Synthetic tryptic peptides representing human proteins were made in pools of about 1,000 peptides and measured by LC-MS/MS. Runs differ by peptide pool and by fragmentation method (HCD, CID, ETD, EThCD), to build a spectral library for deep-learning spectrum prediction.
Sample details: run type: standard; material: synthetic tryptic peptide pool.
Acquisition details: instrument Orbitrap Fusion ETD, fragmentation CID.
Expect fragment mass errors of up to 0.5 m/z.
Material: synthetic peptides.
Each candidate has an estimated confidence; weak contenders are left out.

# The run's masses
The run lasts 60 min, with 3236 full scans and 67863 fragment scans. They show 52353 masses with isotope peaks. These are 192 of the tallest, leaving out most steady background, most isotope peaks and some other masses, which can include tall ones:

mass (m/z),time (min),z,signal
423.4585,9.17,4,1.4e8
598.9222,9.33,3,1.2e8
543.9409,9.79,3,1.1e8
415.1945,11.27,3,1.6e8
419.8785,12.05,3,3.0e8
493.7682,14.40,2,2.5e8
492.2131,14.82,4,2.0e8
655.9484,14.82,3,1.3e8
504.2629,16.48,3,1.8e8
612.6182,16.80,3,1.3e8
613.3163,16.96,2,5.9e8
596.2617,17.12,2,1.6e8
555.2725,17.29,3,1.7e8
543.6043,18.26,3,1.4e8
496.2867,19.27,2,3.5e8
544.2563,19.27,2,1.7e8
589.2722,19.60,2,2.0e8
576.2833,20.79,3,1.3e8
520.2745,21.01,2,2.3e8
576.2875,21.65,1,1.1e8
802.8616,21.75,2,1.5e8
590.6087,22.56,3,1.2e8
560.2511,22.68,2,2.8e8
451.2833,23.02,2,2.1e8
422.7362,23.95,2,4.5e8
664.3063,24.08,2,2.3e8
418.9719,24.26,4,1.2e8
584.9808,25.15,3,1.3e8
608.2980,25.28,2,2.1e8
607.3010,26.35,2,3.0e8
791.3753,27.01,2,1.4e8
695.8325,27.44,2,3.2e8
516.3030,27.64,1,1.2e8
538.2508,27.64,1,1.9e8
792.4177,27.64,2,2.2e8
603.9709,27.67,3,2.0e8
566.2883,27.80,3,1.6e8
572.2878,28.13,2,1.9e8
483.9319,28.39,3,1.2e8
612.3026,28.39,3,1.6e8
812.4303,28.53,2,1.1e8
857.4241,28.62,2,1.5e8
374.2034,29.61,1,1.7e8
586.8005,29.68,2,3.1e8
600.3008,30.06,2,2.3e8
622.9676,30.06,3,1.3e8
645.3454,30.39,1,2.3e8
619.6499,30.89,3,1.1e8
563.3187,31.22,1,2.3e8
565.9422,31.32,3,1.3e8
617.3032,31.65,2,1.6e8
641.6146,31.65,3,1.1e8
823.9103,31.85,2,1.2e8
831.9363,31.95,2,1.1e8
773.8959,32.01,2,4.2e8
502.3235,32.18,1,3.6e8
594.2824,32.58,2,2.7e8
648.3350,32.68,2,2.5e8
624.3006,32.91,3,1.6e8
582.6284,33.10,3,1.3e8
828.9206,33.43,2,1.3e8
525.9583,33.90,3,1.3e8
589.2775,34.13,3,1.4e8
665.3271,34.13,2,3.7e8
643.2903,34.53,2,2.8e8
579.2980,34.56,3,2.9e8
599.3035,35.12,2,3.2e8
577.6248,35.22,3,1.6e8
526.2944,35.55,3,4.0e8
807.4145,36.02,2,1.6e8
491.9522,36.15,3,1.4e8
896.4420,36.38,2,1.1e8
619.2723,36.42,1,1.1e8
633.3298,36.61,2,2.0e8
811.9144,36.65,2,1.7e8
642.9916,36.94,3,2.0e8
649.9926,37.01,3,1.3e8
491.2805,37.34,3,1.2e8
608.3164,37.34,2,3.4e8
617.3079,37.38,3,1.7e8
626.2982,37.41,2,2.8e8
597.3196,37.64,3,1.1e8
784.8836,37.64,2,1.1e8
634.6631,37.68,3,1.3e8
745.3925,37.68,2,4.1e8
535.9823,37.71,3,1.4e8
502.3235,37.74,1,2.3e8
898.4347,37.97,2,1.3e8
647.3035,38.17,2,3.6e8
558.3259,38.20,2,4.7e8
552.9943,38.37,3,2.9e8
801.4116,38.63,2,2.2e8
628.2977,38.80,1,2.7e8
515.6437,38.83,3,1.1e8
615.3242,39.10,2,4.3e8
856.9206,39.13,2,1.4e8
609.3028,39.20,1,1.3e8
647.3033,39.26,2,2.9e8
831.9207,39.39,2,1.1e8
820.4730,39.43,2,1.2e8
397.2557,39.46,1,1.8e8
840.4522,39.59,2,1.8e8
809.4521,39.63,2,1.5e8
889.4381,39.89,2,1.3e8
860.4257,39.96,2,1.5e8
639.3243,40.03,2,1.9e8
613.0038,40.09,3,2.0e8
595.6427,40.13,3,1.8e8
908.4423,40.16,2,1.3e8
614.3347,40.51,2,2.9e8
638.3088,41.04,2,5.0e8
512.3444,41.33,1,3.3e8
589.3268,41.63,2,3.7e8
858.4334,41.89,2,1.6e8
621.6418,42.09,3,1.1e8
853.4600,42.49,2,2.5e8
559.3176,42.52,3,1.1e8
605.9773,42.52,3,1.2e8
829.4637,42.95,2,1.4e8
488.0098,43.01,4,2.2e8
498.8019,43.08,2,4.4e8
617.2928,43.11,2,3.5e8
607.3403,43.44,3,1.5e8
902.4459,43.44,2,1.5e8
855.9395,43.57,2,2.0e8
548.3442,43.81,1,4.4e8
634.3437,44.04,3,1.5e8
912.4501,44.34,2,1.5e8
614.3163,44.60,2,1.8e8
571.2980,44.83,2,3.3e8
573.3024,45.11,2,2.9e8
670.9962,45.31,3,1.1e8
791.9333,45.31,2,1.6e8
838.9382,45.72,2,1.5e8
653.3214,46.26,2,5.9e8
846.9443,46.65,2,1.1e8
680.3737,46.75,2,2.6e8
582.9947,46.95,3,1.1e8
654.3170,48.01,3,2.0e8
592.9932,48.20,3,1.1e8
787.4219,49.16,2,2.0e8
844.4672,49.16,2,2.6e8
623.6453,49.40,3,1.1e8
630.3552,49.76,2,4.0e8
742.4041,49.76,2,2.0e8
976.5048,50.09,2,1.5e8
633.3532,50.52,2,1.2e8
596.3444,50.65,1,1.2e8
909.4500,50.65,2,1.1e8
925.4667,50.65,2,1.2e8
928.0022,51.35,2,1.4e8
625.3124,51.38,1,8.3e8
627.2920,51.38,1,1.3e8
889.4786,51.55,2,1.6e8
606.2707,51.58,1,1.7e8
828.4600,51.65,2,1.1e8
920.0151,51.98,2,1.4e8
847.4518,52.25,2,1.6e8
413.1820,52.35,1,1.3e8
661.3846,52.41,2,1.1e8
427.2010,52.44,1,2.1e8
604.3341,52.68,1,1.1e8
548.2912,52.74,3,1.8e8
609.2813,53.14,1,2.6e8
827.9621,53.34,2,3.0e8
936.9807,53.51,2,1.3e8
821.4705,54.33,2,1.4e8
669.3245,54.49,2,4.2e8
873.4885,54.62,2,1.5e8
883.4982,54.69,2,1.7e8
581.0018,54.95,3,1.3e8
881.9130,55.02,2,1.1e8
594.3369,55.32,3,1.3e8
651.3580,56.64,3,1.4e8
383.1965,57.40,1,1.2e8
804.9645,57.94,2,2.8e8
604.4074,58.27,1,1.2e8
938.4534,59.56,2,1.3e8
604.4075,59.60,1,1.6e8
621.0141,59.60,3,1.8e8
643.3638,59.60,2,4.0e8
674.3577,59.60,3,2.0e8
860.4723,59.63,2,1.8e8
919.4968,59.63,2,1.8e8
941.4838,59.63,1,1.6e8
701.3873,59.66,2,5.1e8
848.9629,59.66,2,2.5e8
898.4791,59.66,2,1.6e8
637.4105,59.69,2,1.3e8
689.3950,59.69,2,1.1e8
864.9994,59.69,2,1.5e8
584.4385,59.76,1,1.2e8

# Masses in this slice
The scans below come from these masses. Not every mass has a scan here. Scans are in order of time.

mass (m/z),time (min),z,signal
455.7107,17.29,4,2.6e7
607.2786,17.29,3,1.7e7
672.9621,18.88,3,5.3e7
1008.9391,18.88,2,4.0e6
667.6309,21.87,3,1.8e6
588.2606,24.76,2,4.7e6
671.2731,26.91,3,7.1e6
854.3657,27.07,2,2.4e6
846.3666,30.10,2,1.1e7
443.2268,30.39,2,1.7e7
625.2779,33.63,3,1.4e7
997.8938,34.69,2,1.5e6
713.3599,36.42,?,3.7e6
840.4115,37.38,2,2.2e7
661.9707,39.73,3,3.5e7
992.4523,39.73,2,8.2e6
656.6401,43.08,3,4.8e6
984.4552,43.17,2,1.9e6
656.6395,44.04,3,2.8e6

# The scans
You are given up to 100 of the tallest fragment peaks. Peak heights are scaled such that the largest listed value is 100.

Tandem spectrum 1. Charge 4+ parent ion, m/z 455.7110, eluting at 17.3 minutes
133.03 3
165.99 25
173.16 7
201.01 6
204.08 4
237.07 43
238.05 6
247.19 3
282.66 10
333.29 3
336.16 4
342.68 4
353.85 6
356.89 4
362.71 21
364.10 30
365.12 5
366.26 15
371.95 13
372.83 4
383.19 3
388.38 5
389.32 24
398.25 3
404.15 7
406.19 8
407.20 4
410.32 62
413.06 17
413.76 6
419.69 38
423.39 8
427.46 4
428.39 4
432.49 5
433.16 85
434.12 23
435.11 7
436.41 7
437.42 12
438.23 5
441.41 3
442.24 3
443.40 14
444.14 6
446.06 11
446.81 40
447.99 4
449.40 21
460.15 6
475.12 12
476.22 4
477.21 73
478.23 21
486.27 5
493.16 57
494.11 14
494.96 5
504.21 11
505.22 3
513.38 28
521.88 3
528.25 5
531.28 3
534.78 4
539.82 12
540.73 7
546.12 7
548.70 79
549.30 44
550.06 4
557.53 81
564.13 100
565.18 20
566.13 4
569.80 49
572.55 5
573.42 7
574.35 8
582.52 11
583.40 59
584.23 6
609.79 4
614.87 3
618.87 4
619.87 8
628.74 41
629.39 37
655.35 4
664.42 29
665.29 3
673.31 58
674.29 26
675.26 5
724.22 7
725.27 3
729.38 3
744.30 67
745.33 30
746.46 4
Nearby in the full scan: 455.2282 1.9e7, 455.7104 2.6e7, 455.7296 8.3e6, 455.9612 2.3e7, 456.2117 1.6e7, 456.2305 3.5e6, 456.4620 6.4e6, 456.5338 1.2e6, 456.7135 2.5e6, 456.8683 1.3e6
Top hit: LSHTGERPFAC(+57.02)AEC(+57.02)GK (99%)
Identified fragments:
* 201.01 = b2
* 204.08 = y2
* 282.66 = y5 2+
* 362.71 = y6 2+
* 364.10 = y3
* 365.12 = y3 M+1
* 366.26 = b10 3+
* 419.69 = b11 3+
* 443.40 = b12 3+
* 475.12 = y4-H2O
* 493.16 = y4
* 494.11 = y4 M+1
* 504.21 = b9-H2O 2+
* 513.38 = b9 2+
* 539.82 = b10-H2O 2+ or b14 3+
* 548.70 = b10 2+
* 564.13 = y5
* 565.18 = y5 M+1
* 569.80 = y15 3+
* 619.87 = b11-H2O 2+
* 628.74 = b11 2+
* 664.42 = b12 2+
* 724.22 = y6
* 725.27 = y6 M+1

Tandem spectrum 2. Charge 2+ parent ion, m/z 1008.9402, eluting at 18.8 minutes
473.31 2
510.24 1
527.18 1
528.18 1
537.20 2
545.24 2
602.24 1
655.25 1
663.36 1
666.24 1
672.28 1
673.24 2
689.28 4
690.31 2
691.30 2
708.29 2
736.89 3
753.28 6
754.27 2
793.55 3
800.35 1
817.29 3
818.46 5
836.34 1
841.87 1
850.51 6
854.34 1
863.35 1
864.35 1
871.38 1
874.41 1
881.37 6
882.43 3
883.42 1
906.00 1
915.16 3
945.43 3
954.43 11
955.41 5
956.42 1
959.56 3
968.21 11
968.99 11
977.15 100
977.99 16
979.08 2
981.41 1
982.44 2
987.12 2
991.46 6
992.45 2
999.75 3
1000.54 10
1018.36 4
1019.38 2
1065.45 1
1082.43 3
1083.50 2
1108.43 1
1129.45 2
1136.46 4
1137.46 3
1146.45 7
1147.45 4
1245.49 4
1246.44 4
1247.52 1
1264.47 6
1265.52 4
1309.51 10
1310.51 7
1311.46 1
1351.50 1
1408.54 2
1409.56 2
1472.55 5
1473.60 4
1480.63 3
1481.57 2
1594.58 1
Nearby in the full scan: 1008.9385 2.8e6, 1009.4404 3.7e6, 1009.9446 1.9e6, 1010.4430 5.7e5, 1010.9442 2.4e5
Top hit: STENLYYQHQSENTM(+15.99)R (99%)
Identified fragments:
* 537.20 = y4
* 545.24 = b5
* 736.89 = y11 2+
* 753.28 = y6
* 754.27 = y6 M+1
* 793.55 = y12 2+
* 850.51 = y13 2+
* 881.37 = y7
* 882.43 = y7 M+1
* 982.44 = b8-NH3
* 1018.36 = y8
* 1019.38 = y8 M+1
* 1136.46 = b9
* 1137.46 = b9 M+1
* 1146.45 = y9
* 1147.45 = y9 M+1
* 1264.47 = b10
* 1265.52 = b10 M+1
* 1309.51 = y10
* 1310.51 = y10 M+1
* 1472.55 = y11
* 1473.60 = y11 M+1
* 1480.63 = b12
* 1481.57 = b12 M+1

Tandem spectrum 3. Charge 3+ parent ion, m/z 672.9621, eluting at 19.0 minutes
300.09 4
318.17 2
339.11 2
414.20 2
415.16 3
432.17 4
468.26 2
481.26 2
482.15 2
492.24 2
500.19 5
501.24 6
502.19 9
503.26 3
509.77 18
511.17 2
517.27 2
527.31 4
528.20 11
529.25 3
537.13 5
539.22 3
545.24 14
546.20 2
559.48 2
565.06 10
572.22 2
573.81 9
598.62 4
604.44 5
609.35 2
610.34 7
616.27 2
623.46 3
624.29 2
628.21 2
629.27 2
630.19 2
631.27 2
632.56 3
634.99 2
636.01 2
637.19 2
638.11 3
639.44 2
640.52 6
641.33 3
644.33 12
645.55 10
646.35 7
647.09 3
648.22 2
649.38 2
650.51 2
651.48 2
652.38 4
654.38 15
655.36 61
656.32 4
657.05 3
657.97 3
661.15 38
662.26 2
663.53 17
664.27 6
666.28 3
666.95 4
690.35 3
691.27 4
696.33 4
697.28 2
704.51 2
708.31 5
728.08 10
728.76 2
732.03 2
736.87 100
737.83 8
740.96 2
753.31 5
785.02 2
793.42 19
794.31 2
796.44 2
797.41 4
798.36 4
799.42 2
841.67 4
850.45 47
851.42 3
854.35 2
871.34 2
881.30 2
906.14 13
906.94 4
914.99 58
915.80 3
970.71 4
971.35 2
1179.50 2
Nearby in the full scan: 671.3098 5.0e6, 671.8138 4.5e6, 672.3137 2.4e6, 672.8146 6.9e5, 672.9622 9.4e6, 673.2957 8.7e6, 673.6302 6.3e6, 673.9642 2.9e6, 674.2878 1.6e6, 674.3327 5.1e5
Same neutral mass as scan 2, in a different charge state and at about the same time. The peaks in common include that scan's b5, y4, y6, y7, y11 2+, y12 2+ and y13 2+.
Top hit: STENLYYQHQSENTM(+15.99)R (99%)
Identified fragments:
* 300.09 = b3-H2O
* 415.16 = b4-NH3
* 432.17 = b4
* 509.77 = y8 2+
* 528.20 = b5-NH3
* 529.25 = b5-NH3 M+1
* 537.13 = y4
* 545.24 = b5
* 546.20 = b5 M+1
* 565.06 = y9-H2O 2+ or y9-NH3 2+
* 573.81 = y9 2+
* 644.33 = y15 3+
* 655.36 = y10 2+
* 666.28 = y5
* 690.35 = b6-H2O
* 708.31 = b6
* 728.08 = y11-H2O 2+
* 736.87 = y11 2+
* 740.96 = b12 2+
* 753.31 = y6
* 793.42 = y12 2+
* 850.45 = y13 2+
* 871.34 = b7
* 881.30 = y7
* 906.14 = y14-H2O 2+
* 914.99 = y14 2+

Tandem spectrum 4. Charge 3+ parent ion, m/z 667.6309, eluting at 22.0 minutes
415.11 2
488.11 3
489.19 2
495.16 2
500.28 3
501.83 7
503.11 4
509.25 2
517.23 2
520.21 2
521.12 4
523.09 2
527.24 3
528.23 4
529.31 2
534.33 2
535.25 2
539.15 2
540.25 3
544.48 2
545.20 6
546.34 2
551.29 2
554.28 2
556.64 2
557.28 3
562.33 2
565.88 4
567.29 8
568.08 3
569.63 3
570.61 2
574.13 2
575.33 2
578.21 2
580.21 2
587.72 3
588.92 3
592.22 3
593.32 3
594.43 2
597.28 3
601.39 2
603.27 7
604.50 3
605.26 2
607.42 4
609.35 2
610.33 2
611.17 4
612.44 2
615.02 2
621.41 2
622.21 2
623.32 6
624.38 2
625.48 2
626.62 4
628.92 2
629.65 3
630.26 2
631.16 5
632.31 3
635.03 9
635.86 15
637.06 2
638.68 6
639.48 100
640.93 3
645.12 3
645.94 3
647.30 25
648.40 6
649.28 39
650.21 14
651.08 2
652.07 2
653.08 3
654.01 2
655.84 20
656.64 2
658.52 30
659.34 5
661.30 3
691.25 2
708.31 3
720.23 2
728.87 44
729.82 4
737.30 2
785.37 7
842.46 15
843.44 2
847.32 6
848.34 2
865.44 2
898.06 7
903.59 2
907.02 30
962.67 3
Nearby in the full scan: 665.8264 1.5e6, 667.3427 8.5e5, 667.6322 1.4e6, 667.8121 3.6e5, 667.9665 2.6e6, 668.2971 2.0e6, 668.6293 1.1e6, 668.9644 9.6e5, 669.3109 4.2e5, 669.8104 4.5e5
Against scan 3, the neutral mass is about 15.99 Da lighter. The peaks in common include scan 3's b5 and b6. Moved by the same mass, divided by the ion's charge: that scan's y10 2+ to 647.30, y11 2+ to 728.87, y13 2+ to 842.46, y14 2+ to 907.02.
Top hit: STENLYYQHQSENTMR (99%)
Identified fragments:
* 545.20 = b5
* 546.34 = b5 M+1
* 647.30 = y10 2+
* 708.31 = b6
* 728.87 = y11 2+
* 842.46 = y13 2+
* 907.02 = y14 2+

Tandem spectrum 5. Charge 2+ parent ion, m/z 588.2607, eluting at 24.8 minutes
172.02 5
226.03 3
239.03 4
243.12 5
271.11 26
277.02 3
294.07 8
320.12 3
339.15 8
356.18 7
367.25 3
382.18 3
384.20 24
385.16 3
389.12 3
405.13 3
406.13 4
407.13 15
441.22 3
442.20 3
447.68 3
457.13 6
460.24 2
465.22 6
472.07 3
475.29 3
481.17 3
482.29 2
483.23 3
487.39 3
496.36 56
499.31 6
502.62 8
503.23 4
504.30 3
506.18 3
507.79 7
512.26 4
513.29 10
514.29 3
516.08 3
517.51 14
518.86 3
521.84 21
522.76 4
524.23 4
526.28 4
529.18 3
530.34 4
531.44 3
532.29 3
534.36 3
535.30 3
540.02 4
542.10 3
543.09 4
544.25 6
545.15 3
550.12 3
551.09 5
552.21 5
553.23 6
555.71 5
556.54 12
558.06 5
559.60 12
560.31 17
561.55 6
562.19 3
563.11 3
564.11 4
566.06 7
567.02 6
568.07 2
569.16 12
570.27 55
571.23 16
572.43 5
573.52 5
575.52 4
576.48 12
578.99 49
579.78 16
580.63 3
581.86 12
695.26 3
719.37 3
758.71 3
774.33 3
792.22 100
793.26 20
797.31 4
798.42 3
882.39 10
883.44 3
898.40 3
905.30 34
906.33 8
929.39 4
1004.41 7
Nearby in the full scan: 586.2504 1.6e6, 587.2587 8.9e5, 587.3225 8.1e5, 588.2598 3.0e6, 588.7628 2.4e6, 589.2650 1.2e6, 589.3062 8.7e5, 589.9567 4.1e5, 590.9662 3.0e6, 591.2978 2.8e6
Top hit: GNVIPHTYC(+57.02)D (99%)
Identified fragments:
* 172.02 = b2
* 243.12 = a3
* 271.11 = b3
* 294.07 = y2
* 339.15 = y5-H2O 2+
* 356.18 = a4
* 367.25 = b4-NH3
* 384.20 = b4
* 385.16 = b4 M+1
* 457.13 = y3
* 481.17 = b5
* 502.62 = y8 2+
* 521.84 = b9 2+
* 558.06 = y4
* 559.60 = y9 2+
* 578.99 = parent-H2O 2+
* 695.26 = y5
* 719.37 = b7
* 774.33 = y6-H2O
* 792.22 = y6
* 793.26 = y6 M+1
* 882.39 = b8
* 883.44 = b8 M+1
* 905.30 = y7
* 906.33 = y7 M+1
* 1004.41 = y8

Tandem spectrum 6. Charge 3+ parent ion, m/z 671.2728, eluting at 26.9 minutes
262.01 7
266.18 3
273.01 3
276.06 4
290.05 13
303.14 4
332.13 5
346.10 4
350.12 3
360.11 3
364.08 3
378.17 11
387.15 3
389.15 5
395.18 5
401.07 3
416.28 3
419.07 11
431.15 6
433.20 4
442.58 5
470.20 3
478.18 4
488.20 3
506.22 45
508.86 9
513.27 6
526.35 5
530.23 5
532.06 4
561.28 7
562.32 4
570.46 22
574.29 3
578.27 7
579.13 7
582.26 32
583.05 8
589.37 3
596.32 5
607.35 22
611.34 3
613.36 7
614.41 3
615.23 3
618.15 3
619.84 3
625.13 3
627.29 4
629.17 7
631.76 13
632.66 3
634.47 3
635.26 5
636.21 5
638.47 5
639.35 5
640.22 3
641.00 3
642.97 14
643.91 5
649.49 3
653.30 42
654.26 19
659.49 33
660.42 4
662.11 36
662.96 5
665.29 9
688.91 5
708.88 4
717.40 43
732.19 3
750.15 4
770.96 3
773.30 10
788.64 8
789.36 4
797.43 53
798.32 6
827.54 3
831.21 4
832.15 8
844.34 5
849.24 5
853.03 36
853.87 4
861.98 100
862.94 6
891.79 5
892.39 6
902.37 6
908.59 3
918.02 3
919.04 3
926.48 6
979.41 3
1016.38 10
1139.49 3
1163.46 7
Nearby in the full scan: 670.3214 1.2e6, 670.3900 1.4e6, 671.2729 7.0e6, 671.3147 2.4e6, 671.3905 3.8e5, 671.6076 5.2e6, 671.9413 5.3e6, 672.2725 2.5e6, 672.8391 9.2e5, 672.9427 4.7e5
Top hit: C(+57.02)EEC(+57.02)GNVFNEC(+57.02)SHLTR (99%)
Identified fragments:
* 262.01 = a2
* 276.06 = y2
* 290.05 = b2
* 389.15 = y3
* 401.07 = b3-H2O
* 419.07 = b3
* 508.86 = y8 2+
* 526.35 = y4
* 579.13 = b4
* 582.26 = y9 2+
* 613.36 = y5
* 614.41 = y5 M+1
* 631.76 = y10 2+
* 636.21 = b5
* 665.29 = parent-H2O 3+
* 717.40 = y12 2+
* 732.19 = b6-H2O
* 750.15 = b6
* 773.30 = y6
* 797.43 = y13 2+
* 831.21 = b7-H2O
* 832.15 = b7-NH3
* 849.24 = b7
* 853.03 = y14-H2O 2+
* 861.98 = y14 2+
* 902.37 = y7
* 1016.38 = y8
* 1163.46 = y9

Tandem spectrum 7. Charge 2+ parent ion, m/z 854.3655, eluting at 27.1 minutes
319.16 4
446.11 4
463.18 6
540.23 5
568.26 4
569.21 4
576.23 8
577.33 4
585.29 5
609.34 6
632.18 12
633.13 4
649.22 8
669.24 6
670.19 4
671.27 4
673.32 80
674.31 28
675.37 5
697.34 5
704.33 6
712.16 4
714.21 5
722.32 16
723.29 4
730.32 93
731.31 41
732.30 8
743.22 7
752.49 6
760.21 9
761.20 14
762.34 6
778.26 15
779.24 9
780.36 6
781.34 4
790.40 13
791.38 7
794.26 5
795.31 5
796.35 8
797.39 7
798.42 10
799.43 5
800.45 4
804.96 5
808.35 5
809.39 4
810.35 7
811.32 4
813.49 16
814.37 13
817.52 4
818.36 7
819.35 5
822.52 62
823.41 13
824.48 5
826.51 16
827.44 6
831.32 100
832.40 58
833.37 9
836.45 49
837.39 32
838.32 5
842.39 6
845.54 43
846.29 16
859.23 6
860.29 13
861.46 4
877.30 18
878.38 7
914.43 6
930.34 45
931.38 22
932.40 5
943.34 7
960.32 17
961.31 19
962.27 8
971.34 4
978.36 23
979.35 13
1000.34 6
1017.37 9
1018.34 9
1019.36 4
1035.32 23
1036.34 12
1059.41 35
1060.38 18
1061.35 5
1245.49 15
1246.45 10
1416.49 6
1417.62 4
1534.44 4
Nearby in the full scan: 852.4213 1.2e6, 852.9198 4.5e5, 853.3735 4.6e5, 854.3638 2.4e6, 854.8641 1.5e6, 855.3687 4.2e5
Top hit: M(+15.99)GSGNWEVTGPPC(+57.02)GSR (99%)
Identified fragments:
* 319.16 = y3
* 446.11 = b5-NH3
* 463.18 = b5
* 576.23 = y5
* 632.18 = b6-NH3
* 633.13 = b6-NH3 M+1
* 649.22 = b6
* 673.32 = y6
* 674.31 = y6 M+1
* 730.32 = y7
* 731.31 = y7 M+1
* 760.21 = b7-H2O
* 761.20 = b7-NH3
* 762.34 = b7-NH3 M+1
* 778.26 = b7
* 779.24 = b7 M+1
* 831.32 = y8
* 832.40 = y8 M+1
* 845.54 = parent-H2O 2+
* 846.29 = parent-NH3 2+
* 859.23 = b8-H2O
* 860.29 = b8-NH3
* 861.46 = b8-NH3 M+1
* 877.30 = b8
* 878.38 = b8 M+1
* 930.34 = y9
* 931.38 = y9 M+1
* 960.32 = b9-H2O
* 961.31 = b9-NH3
* 962.27 = b9-NH3 M+1
* 978.36 = b9
* 979.35 = b9 M+1
* 1017.37 = b10-H2O
* 1035.32 = b10
* 1036.34 = b10 M+1
* 1059.41 = y10
* 1060.38 = y10 M+1
* 1245.49 = y11
* 1246.45 = y11 M+1
* 1416.49 = y13
* 1417.62 = y13 M+1

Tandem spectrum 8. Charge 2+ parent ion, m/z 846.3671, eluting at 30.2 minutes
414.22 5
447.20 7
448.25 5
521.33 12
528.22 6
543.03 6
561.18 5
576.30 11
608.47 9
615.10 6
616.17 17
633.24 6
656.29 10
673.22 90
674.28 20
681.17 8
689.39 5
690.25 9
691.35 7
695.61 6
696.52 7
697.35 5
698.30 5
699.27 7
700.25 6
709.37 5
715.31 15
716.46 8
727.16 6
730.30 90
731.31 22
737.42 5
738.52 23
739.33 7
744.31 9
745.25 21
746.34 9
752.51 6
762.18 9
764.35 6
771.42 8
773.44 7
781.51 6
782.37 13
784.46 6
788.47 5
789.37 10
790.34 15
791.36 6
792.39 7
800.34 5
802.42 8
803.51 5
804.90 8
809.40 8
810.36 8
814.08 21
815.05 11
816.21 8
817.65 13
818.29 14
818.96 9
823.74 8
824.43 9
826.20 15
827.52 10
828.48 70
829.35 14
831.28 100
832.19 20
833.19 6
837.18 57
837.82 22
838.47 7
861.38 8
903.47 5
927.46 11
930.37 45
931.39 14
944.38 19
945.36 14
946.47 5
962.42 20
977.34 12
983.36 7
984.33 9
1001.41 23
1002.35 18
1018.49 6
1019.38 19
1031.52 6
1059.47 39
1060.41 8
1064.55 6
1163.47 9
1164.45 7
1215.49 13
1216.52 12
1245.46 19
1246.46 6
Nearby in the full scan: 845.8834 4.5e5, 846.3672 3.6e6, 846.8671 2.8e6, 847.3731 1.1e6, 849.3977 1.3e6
Compared with scan 7, this peptide measures about 16.00 Da lighter. Recurring here: that scan's y5, y6, y7, y8, y9, y10 and y11. Moved by the same mass: scan 7's b5 to 447.20, b6 to 633.24, b7 to 762.18, b8 to 861.38, b9 to 962.42.
Top hit: MGSGNWEVTGPPC(+57.02)GSR (99%)
Identified fragments:
* 447.20 = b5
* 576.30 = y5
* 615.10 = b6-H2O
* 616.17 = b6-NH3
* 633.24 = b6
* 673.22 = y6
* 674.28 = y6 M+1
* 730.30 = y7
* 731.31 = y7 M+1
* 744.31 = b7-H2O
* 745.25 = b7-NH3
* 746.34 = b7-NH3 M+1
* 762.18 = b7
* 831.28 = y8
* 832.19 = y8 M+1
* 837.18 = parent-H2O 2+
* 861.38 = b8
* 930.37 = y9
* 931.39 = y9 M+1
* 944.38 = b9-H2O
* 962.42 = b9
* 1001.41 = b10-H2O
* 1019.38 = b10
* 1059.47 = y10
* 1060.41 = y10 M+1
* 1245.46 = y11
* 1246.46 = y11 M+1

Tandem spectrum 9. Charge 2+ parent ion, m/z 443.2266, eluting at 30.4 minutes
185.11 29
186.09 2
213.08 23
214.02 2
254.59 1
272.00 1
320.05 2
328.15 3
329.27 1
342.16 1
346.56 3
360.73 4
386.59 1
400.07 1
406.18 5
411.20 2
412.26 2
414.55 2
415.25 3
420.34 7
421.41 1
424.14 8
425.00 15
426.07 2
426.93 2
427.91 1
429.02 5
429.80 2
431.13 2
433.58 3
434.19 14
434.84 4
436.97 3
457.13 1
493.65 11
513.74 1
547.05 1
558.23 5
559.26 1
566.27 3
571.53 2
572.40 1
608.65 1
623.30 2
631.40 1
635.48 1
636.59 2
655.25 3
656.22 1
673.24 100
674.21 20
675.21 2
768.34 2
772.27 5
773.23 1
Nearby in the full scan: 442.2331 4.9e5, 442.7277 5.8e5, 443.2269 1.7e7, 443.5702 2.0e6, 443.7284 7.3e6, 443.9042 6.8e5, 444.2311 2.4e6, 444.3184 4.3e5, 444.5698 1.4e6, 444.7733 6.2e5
Top hit: LVDTHGPF (99%)
Identified fragments:
* 185.11 = a2
* 213.08 = b2
* 320.05 = y3
* 328.15 = b3
* 434.19 = parent-H2O 2+
* 558.23 = y5
* 559.26 = y5 M+1
* 566.27 = b5
* 655.25 = y6-H2O
* 656.22 = y6-H2O M+1
* 673.24 = y6
* 674.21 = y6 M+1
* 772.27 = y7
* 773.23 = y7 M+1

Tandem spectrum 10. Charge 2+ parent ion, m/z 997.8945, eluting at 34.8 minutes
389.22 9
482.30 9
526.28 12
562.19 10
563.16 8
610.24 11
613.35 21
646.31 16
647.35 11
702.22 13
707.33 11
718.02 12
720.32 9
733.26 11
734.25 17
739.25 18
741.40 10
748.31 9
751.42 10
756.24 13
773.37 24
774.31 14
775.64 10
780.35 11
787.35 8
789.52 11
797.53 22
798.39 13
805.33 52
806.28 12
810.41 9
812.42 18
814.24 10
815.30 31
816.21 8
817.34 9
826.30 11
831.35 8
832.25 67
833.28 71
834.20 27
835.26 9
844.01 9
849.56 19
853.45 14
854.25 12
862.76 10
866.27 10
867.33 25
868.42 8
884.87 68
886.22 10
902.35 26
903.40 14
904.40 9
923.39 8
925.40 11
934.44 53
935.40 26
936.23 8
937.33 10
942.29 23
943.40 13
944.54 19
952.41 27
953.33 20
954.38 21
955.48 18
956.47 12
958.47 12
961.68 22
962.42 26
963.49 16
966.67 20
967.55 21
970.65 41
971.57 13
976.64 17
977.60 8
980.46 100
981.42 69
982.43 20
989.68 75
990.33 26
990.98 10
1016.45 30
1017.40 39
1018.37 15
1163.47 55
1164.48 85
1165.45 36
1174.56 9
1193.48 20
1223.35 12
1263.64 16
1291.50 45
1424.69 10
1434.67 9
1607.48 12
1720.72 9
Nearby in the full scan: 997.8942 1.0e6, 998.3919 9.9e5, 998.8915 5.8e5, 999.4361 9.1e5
Compared with scan 6, the neutral mass is about 17.02 Da lighter. Shared peaks include scan 6's y3, y4, y5, y6, y7, y8, y9 and y13 2+. Moved by the same mass: scan 6's b4 to 562.19, b6 to 733.26, b7 to 832.25.
Top hit: C(+39.99)EEC(+57.02)GNVFNEC(+57.02)SHLTR (70%)
Identified fragments:
* 389.22 = y3
* 526.28 = y4
* 562.19 = b4
* 613.35 = y5
* 733.26 = b6
* 773.37 = y6
* 774.31 = y6 M+1
* 797.53 = y13 2+
* 814.24 = b7-H2O
* 815.30 = b7-NH3
* 816.21 = b7-NH3 M+1
* 832.25 = b7
* 902.35 = y7
* 903.40 = y7 M+1
* 989.68 = parent-NH3 2+
* 1016.45 = y8
* 1163.47 = y9

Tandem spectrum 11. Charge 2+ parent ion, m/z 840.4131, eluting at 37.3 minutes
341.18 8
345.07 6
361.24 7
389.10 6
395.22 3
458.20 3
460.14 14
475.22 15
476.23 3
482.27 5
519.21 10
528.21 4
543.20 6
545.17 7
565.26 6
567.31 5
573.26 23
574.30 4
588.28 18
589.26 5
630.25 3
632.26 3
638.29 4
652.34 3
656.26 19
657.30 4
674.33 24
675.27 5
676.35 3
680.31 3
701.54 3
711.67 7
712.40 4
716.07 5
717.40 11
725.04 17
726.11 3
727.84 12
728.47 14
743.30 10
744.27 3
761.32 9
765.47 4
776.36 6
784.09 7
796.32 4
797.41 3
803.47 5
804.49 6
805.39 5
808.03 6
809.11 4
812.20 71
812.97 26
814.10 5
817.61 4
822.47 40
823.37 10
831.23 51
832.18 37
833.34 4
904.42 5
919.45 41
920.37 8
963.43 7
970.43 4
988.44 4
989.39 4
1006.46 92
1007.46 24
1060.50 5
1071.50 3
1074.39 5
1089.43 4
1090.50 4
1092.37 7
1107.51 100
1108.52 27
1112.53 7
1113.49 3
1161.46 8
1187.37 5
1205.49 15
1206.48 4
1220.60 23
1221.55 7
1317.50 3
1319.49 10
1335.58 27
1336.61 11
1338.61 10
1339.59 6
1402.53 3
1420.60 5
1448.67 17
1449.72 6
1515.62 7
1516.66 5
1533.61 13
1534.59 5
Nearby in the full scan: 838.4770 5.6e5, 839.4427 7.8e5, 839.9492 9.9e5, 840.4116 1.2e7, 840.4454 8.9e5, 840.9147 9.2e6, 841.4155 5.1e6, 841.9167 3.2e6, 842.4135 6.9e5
Top hit: AC(+57.02)LDLTSSDELNTIK (99%)
Identified fragments:
* 345.07 = b3
* 361.24 = y3
* 458.20 = y4-NH3
* 460.14 = b4
* 475.22 = y4
* 476.23 = y4 M+1
* 573.26 = b5
* 574.30 = b5 M+1
* 588.28 = y5
* 589.26 = y5 M+1
* 656.26 = b6-H2O
* 657.30 = b6-H2O M+1
* 674.33 = b6
* 675.27 = b6 M+1
* 717.40 = y6
* 725.04 = y13 2+
* 743.30 = b7-H2O
* 744.27 = b7-H2O M+1
* 761.32 = b7
* 831.23 = parent-H2O 2+
* 919.45 = y8
* 920.37 = y8 M+1
* 963.43 = b9
* 988.44 = y9-H2O
* 1006.46 = y9
* 1007.46 = y9 M+1
* 1074.39 = b10-H2O
* 1089.43 = y10-H2O
* 1092.37 = b10
* 1107.51 = y10
* 1108.52 = y10 M+1
* 1205.49 = b11
* 1206.48 = b11 M+1
* 1220.60 = y11
* 1221.55 = y11 M+1
* 1319.49 = b12
* 1335.58 = y12
* 1336.61 = y12 M+1
* 1402.53 = b13-H2O
* 1420.60 = b13
* 1448.67 = y13
* 1449.72 = y13 M+1
* 1515.62 = b14-H2O
* 1533.61 = b14
* 1534.59 = b14 M+1

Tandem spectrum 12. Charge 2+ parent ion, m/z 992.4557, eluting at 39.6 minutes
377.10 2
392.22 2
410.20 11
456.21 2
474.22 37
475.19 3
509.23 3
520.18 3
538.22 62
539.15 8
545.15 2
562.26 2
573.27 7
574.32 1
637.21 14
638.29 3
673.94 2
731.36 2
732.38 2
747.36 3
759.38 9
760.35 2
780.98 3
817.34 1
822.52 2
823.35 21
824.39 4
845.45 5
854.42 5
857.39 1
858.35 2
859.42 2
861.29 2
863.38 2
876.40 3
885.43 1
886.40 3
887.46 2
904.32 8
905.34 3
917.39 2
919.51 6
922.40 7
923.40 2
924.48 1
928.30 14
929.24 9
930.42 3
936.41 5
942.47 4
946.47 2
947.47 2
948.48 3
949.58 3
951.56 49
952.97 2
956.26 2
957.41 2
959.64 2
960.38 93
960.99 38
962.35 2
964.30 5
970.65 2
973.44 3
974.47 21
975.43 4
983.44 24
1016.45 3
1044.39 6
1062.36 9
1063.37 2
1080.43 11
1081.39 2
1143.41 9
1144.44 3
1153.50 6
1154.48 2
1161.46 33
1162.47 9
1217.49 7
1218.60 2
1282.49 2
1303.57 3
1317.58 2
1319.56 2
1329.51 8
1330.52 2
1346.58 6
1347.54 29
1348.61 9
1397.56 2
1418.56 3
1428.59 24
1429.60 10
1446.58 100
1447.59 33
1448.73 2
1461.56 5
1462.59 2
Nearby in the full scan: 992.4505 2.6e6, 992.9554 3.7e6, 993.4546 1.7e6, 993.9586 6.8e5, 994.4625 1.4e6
Top hit: EFFVDEHSAVWVPM(+15.99)M(+15.99)K (99%)
Identified fragments:
* 520.18 = y4-H2O
* 538.22 = y4
* 539.15 = y4 M+1
* 637.21 = y5
* 731.36 = y12 2+
* 780.98 = y13 2+
* 823.35 = y6
* 824.39 = y6 M+1
* 854.42 = y14 2+
* 876.40 = a7
* 886.40 = b7-H2O
* 887.46 = b7-H2O M+1
* 904.32 = b7
* 922.40 = y7
* 923.40 = y7 M+1
* 928.30 = y15 2+
* 973.44 = b8-H2O
* 983.44 = parent-H2O 2+
* 1044.39 = b9-H2O
* 1062.36 = b9
* 1080.43 = y9
* 1081.39 = y9 M+1
* 1143.41 = b10-H2O
* 1144.44 = b10-H2O M+1
* 1161.46 = b10
* 1162.47 = b10 M+1
* 1217.49 = y10
* 1218.60 = y10 M+1
* 1346.58 = y11
* 1347.54 = b11
* 1348.61 = b11 M+1
* 1428.59 = b12-H2O
* 1429.60 = b12-H2O M+1
* 1446.58 = b12
* 1447.59 = b12 M+1
* 1461.56 = y12
* 1462.59 = y12 M+1

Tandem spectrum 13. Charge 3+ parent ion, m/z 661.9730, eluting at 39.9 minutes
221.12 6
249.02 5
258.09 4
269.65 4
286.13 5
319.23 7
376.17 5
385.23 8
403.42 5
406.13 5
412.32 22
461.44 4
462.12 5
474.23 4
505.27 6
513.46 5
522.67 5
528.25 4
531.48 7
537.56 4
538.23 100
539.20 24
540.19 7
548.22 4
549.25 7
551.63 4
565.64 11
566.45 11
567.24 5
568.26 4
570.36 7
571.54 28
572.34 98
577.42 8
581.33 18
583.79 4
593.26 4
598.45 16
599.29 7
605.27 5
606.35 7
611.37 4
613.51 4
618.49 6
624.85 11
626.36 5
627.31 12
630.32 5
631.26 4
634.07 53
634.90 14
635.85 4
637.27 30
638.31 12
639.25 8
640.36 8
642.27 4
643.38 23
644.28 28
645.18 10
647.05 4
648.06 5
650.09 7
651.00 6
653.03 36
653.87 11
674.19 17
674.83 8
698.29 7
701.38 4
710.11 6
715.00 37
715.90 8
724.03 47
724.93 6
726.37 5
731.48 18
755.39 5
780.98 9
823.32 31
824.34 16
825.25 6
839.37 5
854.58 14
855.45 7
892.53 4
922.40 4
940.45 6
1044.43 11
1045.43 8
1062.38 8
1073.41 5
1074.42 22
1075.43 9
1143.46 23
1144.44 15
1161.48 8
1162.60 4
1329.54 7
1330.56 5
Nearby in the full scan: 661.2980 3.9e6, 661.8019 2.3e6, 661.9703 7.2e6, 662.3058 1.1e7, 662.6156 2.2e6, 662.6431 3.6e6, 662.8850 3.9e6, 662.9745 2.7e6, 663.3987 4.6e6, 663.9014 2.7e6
The same neutral mass as scan 12, at another charge and at about the same time. The peaks in common include scan 12's b10, y4, y5, y6, y7, y12 2+, y13 2+ and y14 2+.
Top hit: EFFVDEHSAVWVPM(+15.99)M(+15.99)K (99%)
Identified fragments:
* 249.02 = a2
* 406.13 = b3-H2O
* 412.32 = y6 2+
* 505.27 = b4-H2O
* 538.23 = y4
* 539.20 = y4 M+1
* 572.34 = b10-H2O 2+
* 581.33 = b10 2+
* 637.27 = y5
* 674.19 = y11 2+ or b11 2+
* 715.00 = b12-H2O 2+
* 724.03 = b12 2+
* 731.48 = y12 2+
* 780.98 = y13 2+
* 823.32 = y6
* 824.34 = y6 M+1
* 854.58 = y14 2+
* 922.40 = y7
* 1044.43 = b9-H2O
* 1045.43 = b9-H2O M+1
* 1062.38 = b9
* 1143.46 = b10-H2O
* 1144.44 = b10-H2O M+1
* 1161.48 = b10
* 1162.60 = b10 M+1

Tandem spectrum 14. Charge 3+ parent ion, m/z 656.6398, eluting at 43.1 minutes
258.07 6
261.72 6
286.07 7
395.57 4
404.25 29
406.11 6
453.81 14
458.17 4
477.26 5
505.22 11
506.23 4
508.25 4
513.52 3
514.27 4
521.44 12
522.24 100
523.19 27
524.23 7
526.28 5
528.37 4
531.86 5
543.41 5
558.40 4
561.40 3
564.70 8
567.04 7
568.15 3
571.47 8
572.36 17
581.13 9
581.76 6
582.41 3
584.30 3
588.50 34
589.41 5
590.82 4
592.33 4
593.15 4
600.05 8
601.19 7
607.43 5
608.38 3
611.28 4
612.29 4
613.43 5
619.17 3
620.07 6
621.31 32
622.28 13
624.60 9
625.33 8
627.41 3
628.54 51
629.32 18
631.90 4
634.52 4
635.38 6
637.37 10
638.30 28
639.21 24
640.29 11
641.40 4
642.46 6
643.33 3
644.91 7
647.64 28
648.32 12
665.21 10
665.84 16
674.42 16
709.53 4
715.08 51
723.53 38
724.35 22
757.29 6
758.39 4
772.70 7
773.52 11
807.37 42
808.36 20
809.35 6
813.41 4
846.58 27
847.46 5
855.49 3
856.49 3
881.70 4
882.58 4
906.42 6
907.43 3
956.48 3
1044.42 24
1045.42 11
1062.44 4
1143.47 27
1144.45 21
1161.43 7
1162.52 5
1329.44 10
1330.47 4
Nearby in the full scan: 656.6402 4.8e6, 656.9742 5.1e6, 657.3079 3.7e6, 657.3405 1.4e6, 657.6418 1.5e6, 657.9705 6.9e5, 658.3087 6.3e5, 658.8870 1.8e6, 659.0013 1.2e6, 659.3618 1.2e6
Against scan 12, this peptide measures about 16.00 Da lighter. The peaks in common include scan 12's b9 and b10. Moved by the same mass, divided by the ion's charge: scan 12's y4 to 522.24, y5 to 621.31, y6 to 807.37, y7 to 906.42, y12 2+ to 723.53.
Top hit: EFFVDEHSAVWVPM(+15.99)MK (50%); alternatively EFFVDEHSAVWVPMM(+15.99)K (45%)
Identified fragments, assuming the first:
* 404.25 = y6 2+
* 453.81 = y7 2+
* 505.22 = b4-H2O or y4-NH3
* 522.24 = y4
* 531.86 = b9 2+
* 564.70 = y14 3+
* 572.36 = b10-H2O 2+
* 581.13 = b10 2+
* 621.31 = y5
* 622.28 = y5 M+1
* 638.30 = b5
* 665.84 = y11 2+
* 674.42 = b11 2+
* 723.53 = y12 2+
* 807.37 = y6
* 808.36 = y6 M+1
* 846.58 = y14 2+
* 906.42 = y7
* 907.43 = y7 M+1
* 1044.42 = b9-H2O
* 1045.42 = b9-H2O M+1
* 1062.44 = b9
* 1143.47 = b10-H2O
* 1144.45 = b10-H2O M+1
* 1161.43 = b10
* 1162.52 = b10 M+1

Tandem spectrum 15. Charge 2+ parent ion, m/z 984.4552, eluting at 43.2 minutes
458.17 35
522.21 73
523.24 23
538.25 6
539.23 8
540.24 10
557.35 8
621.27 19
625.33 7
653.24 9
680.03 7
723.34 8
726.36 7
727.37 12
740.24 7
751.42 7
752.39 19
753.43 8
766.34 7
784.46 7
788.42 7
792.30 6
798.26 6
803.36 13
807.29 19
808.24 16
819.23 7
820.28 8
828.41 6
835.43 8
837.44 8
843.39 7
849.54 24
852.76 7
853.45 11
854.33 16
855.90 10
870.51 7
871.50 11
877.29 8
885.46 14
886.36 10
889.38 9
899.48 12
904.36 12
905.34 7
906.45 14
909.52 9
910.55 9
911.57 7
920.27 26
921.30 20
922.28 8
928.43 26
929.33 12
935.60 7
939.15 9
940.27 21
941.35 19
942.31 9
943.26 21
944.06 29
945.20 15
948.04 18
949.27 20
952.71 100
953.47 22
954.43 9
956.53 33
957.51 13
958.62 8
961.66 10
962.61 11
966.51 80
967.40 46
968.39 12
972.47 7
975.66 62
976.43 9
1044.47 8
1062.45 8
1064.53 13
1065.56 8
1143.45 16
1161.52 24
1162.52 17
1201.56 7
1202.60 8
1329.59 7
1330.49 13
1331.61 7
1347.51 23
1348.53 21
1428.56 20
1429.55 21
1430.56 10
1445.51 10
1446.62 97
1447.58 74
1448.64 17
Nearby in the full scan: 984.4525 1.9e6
Relative to scan 12, the neutral mass is about 16.00 Da lighter. The peaks in common include that scan's b7, b9, b10, b11 and b12. Moved by the same mass: scan 12's y4 to 522.21, y5 to 621.27, y6 to 807.29, y7 to 906.45, y9 to 1064.53.
Top hit: EFFVDEHSAVWVPMM(+15.99)K (55%); alternatively EFFVDEHSAVWVPM(+15.99)MK (40%)
Identified fragments, assuming the first:
* 522.21 = y4
* 523.24 = b4
* 621.27 = y5
* 723.34 = y12 2+
* 807.29 = y6
* 889.38 = y7-NH3
* 904.36 = b7
* 905.34 = b7 M+1
* 906.45 = y7
* 975.66 = parent-H2O 2+
* 1044.47 = b9-H2O
* 1062.45 = b9
* 1064.53 = y9
* 1065.56 = y9 M+1
* 1143.45 = b10-H2O
* 1161.52 = b10
* 1162.52 = b10 M+1
* 1201.56 = y10
* 1329.59 = b11-H2O
* 1330.49 = y11
* 1331.61 = y11 M+1
* 1347.51 = b11
* 1348.53 = b11 M+1
* 1428.56 = y12-NH3 or b12-H2O
* 1445.51 = y12
* 1446.62 = b12
* 1447.58 = b12 M+1

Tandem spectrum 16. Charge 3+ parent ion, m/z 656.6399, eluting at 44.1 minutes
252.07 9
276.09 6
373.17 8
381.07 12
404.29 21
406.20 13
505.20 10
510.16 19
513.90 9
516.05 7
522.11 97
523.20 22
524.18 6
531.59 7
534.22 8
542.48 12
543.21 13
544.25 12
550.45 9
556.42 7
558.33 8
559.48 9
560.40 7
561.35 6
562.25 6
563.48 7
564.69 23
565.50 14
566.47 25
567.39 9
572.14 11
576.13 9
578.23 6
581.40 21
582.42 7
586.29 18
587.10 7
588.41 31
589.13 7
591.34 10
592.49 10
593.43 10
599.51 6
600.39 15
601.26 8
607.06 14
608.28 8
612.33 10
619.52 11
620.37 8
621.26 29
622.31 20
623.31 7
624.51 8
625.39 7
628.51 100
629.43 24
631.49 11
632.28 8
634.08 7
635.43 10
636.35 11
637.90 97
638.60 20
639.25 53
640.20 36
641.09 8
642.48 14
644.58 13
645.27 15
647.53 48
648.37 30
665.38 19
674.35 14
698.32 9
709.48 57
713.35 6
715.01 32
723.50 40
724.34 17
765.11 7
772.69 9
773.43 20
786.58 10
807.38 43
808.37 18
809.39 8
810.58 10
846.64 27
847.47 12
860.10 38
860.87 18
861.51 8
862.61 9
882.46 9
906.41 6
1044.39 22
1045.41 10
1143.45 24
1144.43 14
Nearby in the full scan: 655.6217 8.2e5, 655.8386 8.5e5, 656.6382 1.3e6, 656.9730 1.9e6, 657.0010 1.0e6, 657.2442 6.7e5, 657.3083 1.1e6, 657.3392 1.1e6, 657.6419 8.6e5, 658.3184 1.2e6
Against scan 12, this peptide measures about 16.00 Da lighter. Shifted by that mass, divided by the ion's charge: scan 12's y4 to 522.11, y5 to 621.26, y6 to 807.38, y7 to 906.41, y12 2+ to 723.50.
Top hit: EFFVDEHSAVWVPMM(+15.99)K (70%); alternatively EFFVDEHSAVWVPM(+15.99)MK (25%)
Identified fragments, assuming the first:
* 276.09 = y2-H2O
* 404.29 = y6 2+
* 406.20 = b3-H2O
* 505.20 = b4-H2O or y4-NH3
* 522.11 = y4
* 531.59 = b9 2+
* 581.40 = b10 2+
* 621.26 = y5
* 674.35 = b11 2+
* 723.50 = y12 2+
* 772.69 = b13 2+ or y13 2+
* 807.38 = y6
* 808.37 = y6 M+1
* 846.64 = y14 2+
* 906.41 = y7

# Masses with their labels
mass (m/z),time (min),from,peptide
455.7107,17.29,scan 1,LSHTGERPFAC(+57.02)AEC(+57.02)GK
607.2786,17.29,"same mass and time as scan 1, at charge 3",LSHTGERPFAC(+57.02)AEC(+57.02)GK
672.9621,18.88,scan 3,STENLYYQHQSENTM(+15.99)R
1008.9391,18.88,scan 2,STENLYYQHQSENTM(+15.99)R
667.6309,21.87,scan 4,STENLYYQHQSENTMR
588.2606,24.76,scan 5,GNVIPHTYC(+57.02)D
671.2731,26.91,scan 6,C(+57.02)EEC(+57.02)GNVFNEC(+57.02)SHLTR
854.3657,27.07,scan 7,M(+15.99)GSGNWEVTGPPC(+57.02)GSR
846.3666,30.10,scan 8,MGSGNWEVTGPPC(+57.02)GSR
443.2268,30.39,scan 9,LVDTHGPF
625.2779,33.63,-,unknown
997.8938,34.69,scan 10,C(+39.99)EEC(+57.02)GNVFNEC(+57.02)SHLTR (uncertain)
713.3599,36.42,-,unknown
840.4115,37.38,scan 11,AC(+57.02)LDLTSSDELNTIK
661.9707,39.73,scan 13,EFFVDEHSAVWVPM(+15.99)M(+15.99)K
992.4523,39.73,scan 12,EFFVDEHSAVWVPM(+15.99)M(+15.99)K
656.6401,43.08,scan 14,EFFVDEHSAVWVPM(+15.99)MK (site uncertain)
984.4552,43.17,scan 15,EFFVDEHSAVWVPMM(+15.99)K (site uncertain)
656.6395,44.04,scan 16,EFFVDEHSAVWVPMM(+15.99)K (site uncertain)